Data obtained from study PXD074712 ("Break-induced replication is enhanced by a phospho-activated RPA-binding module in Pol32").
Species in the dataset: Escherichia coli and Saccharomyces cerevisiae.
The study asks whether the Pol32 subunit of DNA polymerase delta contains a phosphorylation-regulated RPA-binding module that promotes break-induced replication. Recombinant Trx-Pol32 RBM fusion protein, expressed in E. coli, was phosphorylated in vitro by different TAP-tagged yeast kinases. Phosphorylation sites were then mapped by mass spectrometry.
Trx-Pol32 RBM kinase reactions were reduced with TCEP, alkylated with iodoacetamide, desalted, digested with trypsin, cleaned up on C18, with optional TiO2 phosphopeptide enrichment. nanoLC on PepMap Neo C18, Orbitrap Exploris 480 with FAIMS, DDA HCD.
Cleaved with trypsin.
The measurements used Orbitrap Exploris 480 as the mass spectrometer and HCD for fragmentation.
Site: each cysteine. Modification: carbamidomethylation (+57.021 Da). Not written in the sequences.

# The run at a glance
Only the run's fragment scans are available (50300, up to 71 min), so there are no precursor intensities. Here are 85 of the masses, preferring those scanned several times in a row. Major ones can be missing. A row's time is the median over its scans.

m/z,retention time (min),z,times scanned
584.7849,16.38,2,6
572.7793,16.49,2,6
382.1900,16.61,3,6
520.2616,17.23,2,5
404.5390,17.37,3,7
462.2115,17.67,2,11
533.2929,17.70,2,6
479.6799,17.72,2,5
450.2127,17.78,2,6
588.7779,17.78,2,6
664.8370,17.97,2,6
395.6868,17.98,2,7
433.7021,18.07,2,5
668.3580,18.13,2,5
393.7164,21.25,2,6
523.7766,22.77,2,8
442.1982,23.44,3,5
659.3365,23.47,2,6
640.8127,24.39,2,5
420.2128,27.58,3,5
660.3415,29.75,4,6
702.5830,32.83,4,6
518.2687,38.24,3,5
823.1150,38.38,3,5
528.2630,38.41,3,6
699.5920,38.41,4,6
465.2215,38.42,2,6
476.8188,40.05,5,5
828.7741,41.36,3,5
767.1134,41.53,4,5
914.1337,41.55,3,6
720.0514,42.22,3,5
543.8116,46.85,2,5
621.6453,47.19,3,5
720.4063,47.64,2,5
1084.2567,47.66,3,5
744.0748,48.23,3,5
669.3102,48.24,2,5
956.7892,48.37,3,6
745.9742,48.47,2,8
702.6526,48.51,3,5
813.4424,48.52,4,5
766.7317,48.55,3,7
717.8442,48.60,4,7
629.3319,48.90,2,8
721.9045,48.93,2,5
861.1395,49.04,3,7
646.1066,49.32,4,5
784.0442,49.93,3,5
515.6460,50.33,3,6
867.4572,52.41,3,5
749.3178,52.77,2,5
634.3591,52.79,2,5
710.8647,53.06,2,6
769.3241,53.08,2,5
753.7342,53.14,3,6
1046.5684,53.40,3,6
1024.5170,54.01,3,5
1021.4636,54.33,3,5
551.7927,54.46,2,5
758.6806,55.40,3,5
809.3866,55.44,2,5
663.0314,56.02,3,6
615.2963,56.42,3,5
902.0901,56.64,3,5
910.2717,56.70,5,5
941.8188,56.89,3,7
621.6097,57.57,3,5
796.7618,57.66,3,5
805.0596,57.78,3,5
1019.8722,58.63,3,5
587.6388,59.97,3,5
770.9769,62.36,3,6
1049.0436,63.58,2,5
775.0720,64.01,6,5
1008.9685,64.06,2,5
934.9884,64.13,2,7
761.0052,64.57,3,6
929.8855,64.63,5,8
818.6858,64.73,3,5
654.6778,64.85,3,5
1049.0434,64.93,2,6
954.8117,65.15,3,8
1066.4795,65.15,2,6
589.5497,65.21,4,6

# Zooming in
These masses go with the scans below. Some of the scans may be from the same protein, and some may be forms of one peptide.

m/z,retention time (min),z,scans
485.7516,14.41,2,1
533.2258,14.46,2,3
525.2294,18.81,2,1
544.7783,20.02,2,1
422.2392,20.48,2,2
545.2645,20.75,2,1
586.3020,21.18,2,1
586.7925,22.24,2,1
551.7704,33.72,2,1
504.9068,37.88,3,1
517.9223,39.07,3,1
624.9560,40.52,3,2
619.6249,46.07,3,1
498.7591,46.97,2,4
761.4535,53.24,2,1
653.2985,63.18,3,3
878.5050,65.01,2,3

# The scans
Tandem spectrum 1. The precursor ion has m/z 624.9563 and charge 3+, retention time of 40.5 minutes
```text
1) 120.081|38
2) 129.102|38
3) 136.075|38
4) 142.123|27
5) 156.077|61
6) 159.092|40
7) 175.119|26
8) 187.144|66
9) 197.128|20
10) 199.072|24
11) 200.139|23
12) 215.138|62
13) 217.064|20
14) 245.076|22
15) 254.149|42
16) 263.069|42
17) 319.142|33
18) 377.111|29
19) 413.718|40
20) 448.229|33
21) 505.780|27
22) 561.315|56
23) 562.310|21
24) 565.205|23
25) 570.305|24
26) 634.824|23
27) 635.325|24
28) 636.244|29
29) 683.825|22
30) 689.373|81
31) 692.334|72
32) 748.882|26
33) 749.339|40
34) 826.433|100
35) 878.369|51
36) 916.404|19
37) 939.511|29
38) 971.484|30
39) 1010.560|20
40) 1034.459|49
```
Candidate sequences:
#1 M[+15.9949]DNIDEEALHQIWSR (99%)
From: Bifunctional uridylyltransferase/uridylyl-removing enzyme (glnD, P27249)
Peak identities:
ion	m/z
W immonium	159.092
y1	175.119
b2-CH4SO	199.072
int DE	245.076
b2	263.069
b3	377.111
y6++	413.718
y3	448.229
y8++	505.780
y4	561.315
y9++	570.305
y10++	634.824
y10++ 13C	635.325
y11-NH3++	683.825
y5	689.373
y11++	692.334
y12++	748.882
y6	826.433
y7	939.511
y8	1010.560

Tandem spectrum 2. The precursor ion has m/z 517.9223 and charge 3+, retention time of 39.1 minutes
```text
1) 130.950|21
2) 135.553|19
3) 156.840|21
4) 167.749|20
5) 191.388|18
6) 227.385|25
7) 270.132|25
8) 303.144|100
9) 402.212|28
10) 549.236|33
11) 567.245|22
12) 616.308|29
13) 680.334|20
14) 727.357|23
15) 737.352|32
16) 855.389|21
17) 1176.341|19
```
Candidate sequences:
#1 GGDHSILGAQDVVHF (90%)
From: Bifunctional uridylyltransferase/uridylyl-removing enzyme (glnD, P27249)
Peak identities:
ion	m/z
y2	303.144
y3	402.212
b6-H2O	549.236
b6	567.245
y5	616.308
b7	680.334
b8	737.352
y8-NH3	855.389

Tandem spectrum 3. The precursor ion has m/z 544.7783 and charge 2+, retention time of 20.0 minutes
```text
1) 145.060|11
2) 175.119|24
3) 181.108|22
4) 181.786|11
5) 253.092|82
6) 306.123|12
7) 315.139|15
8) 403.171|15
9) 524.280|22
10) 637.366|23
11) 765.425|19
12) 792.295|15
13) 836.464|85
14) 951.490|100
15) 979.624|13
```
Candidate sequences:
#1 HDAQIFTTR (99%)
From: Bifunctional uridylyltransferase/uridylyl-removing enzyme (glnD, P27249)
Peak identities:
ion	m/z
y1	175.119
b2	253.092
b3-H2O	306.123
y4	524.280
y5	637.366
y6	765.425
y7	836.464
y8	951.490

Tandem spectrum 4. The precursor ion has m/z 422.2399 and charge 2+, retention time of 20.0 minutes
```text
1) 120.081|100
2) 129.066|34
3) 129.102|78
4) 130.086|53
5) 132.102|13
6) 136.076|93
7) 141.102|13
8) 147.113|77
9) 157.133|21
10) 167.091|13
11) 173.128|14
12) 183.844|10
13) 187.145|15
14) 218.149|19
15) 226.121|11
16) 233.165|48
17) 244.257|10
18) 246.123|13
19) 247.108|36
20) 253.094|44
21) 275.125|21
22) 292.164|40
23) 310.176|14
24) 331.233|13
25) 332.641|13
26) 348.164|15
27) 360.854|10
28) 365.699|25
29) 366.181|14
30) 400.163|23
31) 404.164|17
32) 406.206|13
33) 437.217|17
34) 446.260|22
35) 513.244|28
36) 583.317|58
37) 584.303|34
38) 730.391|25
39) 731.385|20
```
Candidate sequences:
#1 LFHDIAK (99%)
From: Bifunctional uridylyltransferase/uridylyl-removing enzyme (glnD, P27249)
Peak identities:
ion	m/z
F immonium	120.081
y1-H2O	129.102
y1-NH3	130.086
y1	147.113
y2	218.149
a2	233.165
int HD	253.094
y5++	292.164
y3	331.233
y6++	365.699
int FHD	400.163
int HDIA	437.217
y4	446.260
b4	513.244
y5	583.317
y6	730.391

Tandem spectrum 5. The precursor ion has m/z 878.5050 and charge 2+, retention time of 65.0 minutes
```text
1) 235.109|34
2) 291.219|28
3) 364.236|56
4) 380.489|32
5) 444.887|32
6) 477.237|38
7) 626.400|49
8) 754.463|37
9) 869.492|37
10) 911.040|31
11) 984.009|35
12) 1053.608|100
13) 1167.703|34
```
Candidate sequences:
#1 SFLELIALDQPGLLAR (90%)
From: Bifunctional uridylyltransferase/uridylyl-removing enzyme (glnD, P27249)
Peak identities:
ion	m/z
b2	235.109
b4	477.237
y6	626.400
y7	754.463
y8	869.492
y10	1053.608

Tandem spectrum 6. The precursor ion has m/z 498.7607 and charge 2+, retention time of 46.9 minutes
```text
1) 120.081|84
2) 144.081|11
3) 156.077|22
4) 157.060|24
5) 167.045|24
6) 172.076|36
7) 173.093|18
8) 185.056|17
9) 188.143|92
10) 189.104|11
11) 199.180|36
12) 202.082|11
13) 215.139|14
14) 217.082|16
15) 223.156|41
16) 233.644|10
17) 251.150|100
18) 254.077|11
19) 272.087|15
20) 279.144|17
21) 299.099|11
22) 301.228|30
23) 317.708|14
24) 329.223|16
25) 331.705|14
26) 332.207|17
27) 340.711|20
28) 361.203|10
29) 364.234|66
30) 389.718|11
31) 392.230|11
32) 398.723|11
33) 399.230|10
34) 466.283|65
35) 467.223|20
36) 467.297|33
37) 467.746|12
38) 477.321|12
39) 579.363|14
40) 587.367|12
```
Candidate sequences:
#1 NTSDLYKR (25%)
#2 none of these (75%)
From: Ribosome assembly protein 1 (RIA1, P53893, Saccharomyces cerevisiae), if the peptide is right
Peak identities:
ion	m/z
y3	466.283
y4	579.363

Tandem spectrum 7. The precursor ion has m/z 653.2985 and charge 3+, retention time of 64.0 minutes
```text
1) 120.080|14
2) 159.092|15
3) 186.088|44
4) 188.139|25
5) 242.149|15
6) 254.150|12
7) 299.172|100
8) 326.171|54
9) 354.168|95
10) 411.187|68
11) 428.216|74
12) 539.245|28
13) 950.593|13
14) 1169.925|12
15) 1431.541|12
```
Candidate sequences: none found

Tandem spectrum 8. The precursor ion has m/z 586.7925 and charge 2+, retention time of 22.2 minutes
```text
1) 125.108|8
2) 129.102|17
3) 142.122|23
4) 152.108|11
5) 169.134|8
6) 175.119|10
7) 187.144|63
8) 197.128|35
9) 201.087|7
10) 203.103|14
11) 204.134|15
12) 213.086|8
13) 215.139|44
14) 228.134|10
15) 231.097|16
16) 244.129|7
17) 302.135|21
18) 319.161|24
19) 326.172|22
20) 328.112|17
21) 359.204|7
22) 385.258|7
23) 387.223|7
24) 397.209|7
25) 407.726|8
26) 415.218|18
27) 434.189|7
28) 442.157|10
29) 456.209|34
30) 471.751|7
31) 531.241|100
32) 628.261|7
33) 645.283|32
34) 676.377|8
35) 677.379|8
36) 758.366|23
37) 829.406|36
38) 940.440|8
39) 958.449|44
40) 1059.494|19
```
Candidate sequences:
#1 LTEALNPN[+0.9840]DKG (99%)
From: Bifunctional uridylyltransferase/uridylyl-removing enzyme (glnD, P27249)
Peak identities:
ion	m/z
a2	187.144
b2-H2O	197.128
int EA	201.087
int TE-CO	203.103
y2	204.134
int PN[+0.9840]	213.086
b2	215.139
int LN	228.134
int TE	231.097
int DK	244.129
y3-NH3	302.135
y3	319.161
b3-H2O	326.172
int PN[+0.9840]D	328.112
a4	387.223
b4-H2O	397.209
b4	415.218
y4	434.189
int NPN[+0.9840]D	442.157
int PN[+0.9840]DK	456.209
y5	531.241
y6-NH3	628.261
y6	645.283
y7	758.366
y8	829.406
y9-H2O	940.440
y9	958.449
y10	1059.494

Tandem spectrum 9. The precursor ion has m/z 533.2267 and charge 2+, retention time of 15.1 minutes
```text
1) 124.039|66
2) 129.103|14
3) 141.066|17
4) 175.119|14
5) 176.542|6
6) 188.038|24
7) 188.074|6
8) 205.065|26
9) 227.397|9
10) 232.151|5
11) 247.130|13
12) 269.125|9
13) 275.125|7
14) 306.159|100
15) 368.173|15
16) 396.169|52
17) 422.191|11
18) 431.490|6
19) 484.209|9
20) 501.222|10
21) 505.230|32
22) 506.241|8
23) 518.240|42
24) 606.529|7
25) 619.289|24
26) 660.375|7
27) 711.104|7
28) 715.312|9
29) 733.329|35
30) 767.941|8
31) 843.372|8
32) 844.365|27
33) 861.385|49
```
Candidate sequences:
#1 GM[+15.9949]QNTPDMR (99%)
From: Bifunctional uridylyltransferase/uridylyl-removing enzyme (glnD, P27249)
Peak identities:
ion	m/z
b2-CH4SO	141.066
y1	175.119
b2	205.065
b3-CH4SO	269.125
y2	306.159
y7-H2O++	422.191
y4	518.240
y5	619.289
y6-H2O	715.312
y6	733.329
y7-H2O	843.372
y7-NH3	844.365
y7	861.385

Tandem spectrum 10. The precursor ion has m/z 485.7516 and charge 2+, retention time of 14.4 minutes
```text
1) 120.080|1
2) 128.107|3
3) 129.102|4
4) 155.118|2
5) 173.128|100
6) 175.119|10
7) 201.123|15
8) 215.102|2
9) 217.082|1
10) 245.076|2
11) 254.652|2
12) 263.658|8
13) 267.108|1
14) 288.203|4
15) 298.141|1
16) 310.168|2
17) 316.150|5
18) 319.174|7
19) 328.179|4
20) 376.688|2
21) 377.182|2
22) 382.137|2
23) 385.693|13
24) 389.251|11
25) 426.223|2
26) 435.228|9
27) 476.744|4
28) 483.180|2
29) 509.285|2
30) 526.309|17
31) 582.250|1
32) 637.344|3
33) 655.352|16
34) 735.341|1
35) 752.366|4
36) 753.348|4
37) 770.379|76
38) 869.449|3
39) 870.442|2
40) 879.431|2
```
Candidate sequences:
#1 TVDEHTIR (99%)
From: Bifunctional uridylyltransferase/uridylyl-removing enzyme (glnD, P27249)
Peak identities:
ion	m/z
a2	173.128
y1	175.119
b2	201.123
int VD	215.102
int DE-CO	217.082
int DE	245.076
y4-H2O++	254.652
y4++	263.658
int EH	267.108
y2	288.203
b3-H2O	298.141
b3	316.150
y5-H2O++	319.174
y5++	328.179
y6-H2O++	376.688
y6-NH3++	377.182
int DEH	382.137
y6++	385.693
y3	389.251
y7-H2O++	426.223
y7++	435.228
p-H2O++	476.744
int DEHT	483.180
y4-NH3	509.285
y4	526.309
b5	582.250
y5-H2O	637.344
y5	655.352
y6-H2O	752.366
y6-NH3	753.348
y6	770.379
y7	869.449

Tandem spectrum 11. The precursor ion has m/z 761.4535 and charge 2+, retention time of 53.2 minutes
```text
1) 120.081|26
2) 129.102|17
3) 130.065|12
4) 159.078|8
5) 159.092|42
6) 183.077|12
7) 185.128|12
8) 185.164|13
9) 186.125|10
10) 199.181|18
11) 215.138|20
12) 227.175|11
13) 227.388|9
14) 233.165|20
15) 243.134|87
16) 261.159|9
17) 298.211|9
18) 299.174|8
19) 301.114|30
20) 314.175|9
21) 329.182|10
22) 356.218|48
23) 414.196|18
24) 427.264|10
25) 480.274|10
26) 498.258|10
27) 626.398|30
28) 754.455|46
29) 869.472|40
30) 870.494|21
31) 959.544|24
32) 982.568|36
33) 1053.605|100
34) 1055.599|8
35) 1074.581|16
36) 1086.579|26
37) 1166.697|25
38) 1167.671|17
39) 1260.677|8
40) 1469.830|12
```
Relative to scan 5, this peptide measures about 234.10 Da lighter. Recurring here: scan 5's y6, y7 and y10. Shifted by that mass: scan 5's b4 to 243.134 (b2 here).
Candidate sequences:
#1 LELIALDQPGLLAR (99%)
From: Bifunctional uridylyltransferase/uridylyl-removing enzyme (glnD, P27249)
Peak identities:
ion	m/z
int IA	185.128
int LI-CO	199.181
a2	215.138
int LI	227.175
b2	243.134
int LIA	298.211
b3	356.218
y6	626.398
y7	754.455
y9	982.568
y10	1053.605
y11	1166.697

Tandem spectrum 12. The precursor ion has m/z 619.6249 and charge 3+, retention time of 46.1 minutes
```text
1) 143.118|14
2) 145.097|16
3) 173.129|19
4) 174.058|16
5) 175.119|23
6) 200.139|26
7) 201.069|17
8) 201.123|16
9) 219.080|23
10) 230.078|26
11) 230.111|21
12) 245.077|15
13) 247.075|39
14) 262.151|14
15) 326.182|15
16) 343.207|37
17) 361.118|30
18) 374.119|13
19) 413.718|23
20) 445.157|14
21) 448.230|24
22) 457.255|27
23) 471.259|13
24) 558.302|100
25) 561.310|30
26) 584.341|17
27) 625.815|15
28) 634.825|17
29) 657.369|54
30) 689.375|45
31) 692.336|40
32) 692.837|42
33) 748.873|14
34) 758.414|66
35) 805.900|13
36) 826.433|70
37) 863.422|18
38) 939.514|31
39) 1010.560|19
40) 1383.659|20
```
Relative to scan 1, this peptide measures about 15.99 Da lighter. Shared peaks include that scan's y5, y6, y6++, y7, y8, y10++, y11++ and y12++. Shifted by that mass: that scan's b2 to 247.075, b3 to 361.118.
Candidate sequences:
#1 MDNIDEEALHQIWSR (99%)
From: Bifunctional uridylyltransferase/uridylyl-removing enzyme (glnD, P27249)
Peak identities:
ion	m/z
y1	175.119
a2	219.080
int DN	230.078
int DE	245.077
b2	247.075
y2	262.151
b3	361.118
int DEE	374.119
y6++	413.718
int DEEA	445.157
y3	448.230
y4	561.310
y10-H2O++	625.815
y10++	634.825
y5	689.375
y11++	692.336
y11++ 13C	692.837
y12++	748.873
y13++	805.900
y6	826.433
y14++	863.422
y7	939.514
y8	1010.560
y11	1383.659

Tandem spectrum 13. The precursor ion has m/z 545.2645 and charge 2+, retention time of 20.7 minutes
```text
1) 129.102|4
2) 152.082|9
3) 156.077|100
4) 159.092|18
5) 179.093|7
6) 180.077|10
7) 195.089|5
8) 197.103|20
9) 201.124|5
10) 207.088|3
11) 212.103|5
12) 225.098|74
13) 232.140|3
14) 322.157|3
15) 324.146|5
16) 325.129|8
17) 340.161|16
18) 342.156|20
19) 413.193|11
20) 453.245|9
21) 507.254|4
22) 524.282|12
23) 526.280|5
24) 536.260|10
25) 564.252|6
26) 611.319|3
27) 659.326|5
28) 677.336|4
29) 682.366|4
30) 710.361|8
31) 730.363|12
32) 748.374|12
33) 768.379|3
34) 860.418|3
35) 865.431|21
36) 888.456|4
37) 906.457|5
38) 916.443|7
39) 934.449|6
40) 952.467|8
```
Candidate sequences:
#1 HSPNQLAWH (99%)
From: Bifunctional uridylyltransferase/uridylyl-removing enzyme (glnD, P27249)
Peak identities:
ion	m/z
y1	156.077
W immonium	159.092
a2	197.103
b2-H2O	207.088
int PN	212.103
b2	225.098
y2-H2O	324.146
int PNQ	340.161
y2	342.156
y3	413.193
int PNQL	453.245
int PNQLA	524.282
y4	526.280
p-H2O++	536.260
b5	564.252
b6-H2O	659.326
b6	677.336
int PNQLAW	710.361
b7-H2O	730.363
b7	748.374
y6	768.379
y7	865.431
a8	906.457
b8-H2O	916.443
b8	934.449
y8	952.467

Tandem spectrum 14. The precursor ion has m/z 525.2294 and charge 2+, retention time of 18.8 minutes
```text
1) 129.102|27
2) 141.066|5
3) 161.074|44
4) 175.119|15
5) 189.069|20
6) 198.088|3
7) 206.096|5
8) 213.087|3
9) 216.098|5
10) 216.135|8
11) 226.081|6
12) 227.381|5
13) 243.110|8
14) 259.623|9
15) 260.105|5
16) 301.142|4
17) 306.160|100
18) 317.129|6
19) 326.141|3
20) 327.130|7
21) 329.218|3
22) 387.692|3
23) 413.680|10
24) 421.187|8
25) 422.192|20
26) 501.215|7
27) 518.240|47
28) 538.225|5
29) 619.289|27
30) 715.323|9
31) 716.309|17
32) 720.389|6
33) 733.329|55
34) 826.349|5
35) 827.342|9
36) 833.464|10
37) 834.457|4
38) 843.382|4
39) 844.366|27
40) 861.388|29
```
Compared with scan 9, the neutral mass is about 15.99 Da lighter. Recurring here: scan 9's y1, y2, y4, y5, y6 and y7. Moved by the same mass: that scan's b2 to 189.069.
Candidate sequences:
#1 GMQNTPDMR (99%)
From: Bifunctional uridylyltransferase/uridylyl-removing enzyme (glnD, P27249)
Peak identities:
ion	m/z
a2	161.074
y1	175.119
b2	189.069
int NT-H2O	198.088
int PD	213.087
int NT	216.098
int QN	243.110
y4++	259.623
int MQ	260.105
y5-H2O++	301.142
y2	306.160
b3	317.129
y3	421.187
y7-H2O++	422.192
y4-NH3	501.215
y4	518.240
y5	619.289
y6-H2O	715.323
y6-NH3	716.309
y6	733.329
y7-H2O	843.382
y7-NH3	844.366
y7	861.388

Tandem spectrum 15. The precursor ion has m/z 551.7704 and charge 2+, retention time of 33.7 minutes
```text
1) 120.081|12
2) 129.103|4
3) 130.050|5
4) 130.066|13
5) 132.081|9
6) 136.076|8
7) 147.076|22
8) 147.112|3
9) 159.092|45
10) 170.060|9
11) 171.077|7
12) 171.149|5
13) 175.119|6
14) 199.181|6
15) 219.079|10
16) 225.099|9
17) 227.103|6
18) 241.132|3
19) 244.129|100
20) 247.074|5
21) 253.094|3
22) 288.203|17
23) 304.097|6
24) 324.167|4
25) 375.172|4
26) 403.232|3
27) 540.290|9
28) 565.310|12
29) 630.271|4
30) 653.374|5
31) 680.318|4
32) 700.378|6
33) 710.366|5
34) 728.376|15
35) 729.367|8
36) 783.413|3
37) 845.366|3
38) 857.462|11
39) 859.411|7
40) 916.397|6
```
Candidate sequences:
#1 HSVLGAYMPQ (99%)
From: Bifunctional uridylyltransferase/uridylyl-removing enzyme (glnD, P27249)
Peak identities:
ion	m/z
y1-NH3	130.050
Y immonium	136.076
y1	147.076
b2	225.099
y2-NH3	227.103
y2	244.129
b3	324.167
y3	375.172
b6	565.310
a7	700.378
b7-H2O	710.366
b7	728.376
b8	859.411

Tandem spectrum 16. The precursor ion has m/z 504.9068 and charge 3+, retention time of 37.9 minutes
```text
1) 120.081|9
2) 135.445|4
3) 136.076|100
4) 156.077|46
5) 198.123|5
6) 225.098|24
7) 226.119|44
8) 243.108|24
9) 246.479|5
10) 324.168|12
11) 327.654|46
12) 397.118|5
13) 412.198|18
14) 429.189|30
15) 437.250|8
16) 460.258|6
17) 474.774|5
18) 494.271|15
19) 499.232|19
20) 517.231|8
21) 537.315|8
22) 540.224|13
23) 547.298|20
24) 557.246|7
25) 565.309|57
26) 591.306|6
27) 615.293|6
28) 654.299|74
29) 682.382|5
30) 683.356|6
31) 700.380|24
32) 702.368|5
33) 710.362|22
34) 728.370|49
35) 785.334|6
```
Relative to scan 15, the neutral mass is about 410.17 Da heavier. Recurring here: scan 15's b2, b3, b6 and b7. Moved by the same mass: that scan's y1 to 557.246 (y4 here), y2 to 654.299 (y5 here), y3 to 785.334 (y6 here).
Candidate sequences:
#1 HSVLGAYMPQWSH (99%)
From: Bifunctional uridylyltransferase/uridylyl-removing enzyme (glnD, P27249)
Peak identities:
ion	m/z
Y immonium	136.076
y1	156.077
int PQ-CO	198.123
b2	225.098
int PQ	226.119
y2	243.108
b3	324.168
y5++	327.654
int PQW	412.198
y3	429.189
b4	437.250
b5	494.271
p-NH3+++	499.232
a6	537.315
y4-NH3	540.224
b6-H2O	547.298
y4	557.246
b6	565.309
y5	654.299
a7	700.380
b7-H2O	710.362
b7	728.370
y6	785.334

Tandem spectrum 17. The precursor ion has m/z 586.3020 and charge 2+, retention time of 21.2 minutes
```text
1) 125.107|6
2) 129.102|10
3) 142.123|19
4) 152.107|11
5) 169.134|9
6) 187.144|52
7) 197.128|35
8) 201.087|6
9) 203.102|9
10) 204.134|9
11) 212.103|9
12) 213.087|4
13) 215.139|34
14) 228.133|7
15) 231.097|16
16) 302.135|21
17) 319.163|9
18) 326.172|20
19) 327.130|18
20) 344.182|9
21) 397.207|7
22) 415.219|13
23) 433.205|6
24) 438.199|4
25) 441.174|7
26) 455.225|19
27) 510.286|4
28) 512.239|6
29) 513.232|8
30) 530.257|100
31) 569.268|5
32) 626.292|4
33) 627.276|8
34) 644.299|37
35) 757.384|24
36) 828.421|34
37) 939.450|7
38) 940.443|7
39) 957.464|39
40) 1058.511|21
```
Relative to scan 8, the neutral mass is about 0.98 Da lighter. The peaks in common include scan 8's b2, b4, y2 and y3. Shifted by that mass: that scan's y4 to 433.205, y5 to 530.257, y6 to 644.299, y7 to 757.384, y8 to 828.421.
Candidate sequences:
#1 LTEALNPNDKG (99%)
From: Bifunctional uridylyltransferase/uridylyl-removing enzyme (glnD, P27249)
Peak identities:
ion	m/z
a2	187.144
b2-H2O	197.128
int EA	201.087
int TE-CO	203.102
y2	204.134
int NP	212.103
int TE-H2O	213.087
b2	215.139
int LN	228.133
int TE	231.097
y3-NH3	302.135
y3	319.163
b3-H2O	326.172
int PND	327.130
b3	344.182
b4-H2O	397.207
b4	415.219
y4	433.205
int NPND	441.174
int PNDK	455.225
y5-NH3	513.232
y5	530.257
y6-H2O	626.292
y6-NH3	627.276
y6	644.299
y7	757.384
y8	828.421
y9-H2O	939.450
y9-NH3	940.443
y9	957.464
y10	1058.511

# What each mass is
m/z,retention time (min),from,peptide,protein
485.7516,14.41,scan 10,TVDEHTIR,glnD
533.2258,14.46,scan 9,GM[+15.9949]QNTPDMR,glnD
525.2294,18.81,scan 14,GMQNTPDMR,glnD
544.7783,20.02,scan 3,HDAQIFTTR,glnD
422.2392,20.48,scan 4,LFHDIAK,glnD
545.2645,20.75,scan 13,HSPNQLAWH,glnD
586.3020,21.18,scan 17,LTEALNPNDKG,glnD
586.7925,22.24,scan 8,LTEALNPN[+0.9840]DKG,glnD
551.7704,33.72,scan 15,HSVLGAYMPQ,glnD
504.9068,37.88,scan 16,HSVLGAYMPQWSH,glnD
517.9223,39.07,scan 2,GGDHSILGAQDVVHF,glnD
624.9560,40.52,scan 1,M[+15.9949]DNIDEEALHQIWSR,glnD
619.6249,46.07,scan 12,MDNIDEEALHQIWSR,glnD
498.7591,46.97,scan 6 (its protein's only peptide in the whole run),NTSDLYKR (only a guess),"RIA1, if the peptide is right (rests on one peptide)"
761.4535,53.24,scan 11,LELIALDQPGLLAR,glnD
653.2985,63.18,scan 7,not assigned,-
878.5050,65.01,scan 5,SFLELIALDQPGLLAR,glnD

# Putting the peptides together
- Scans 1, 2, 3, 4, 5, 8, 9, 10, 11, 12, 13, 14, 15, 16 and 17: 12 peptides of Bifunctional uridylyltransferase/uridylyl-removing enzyme (glnD, P27249). These scans cover residues 441-453, 467-474, 512-518, 521-535, 628-636, 652-666, 675-683, 736-744, 815-830 and 880-890 of its 890 residues.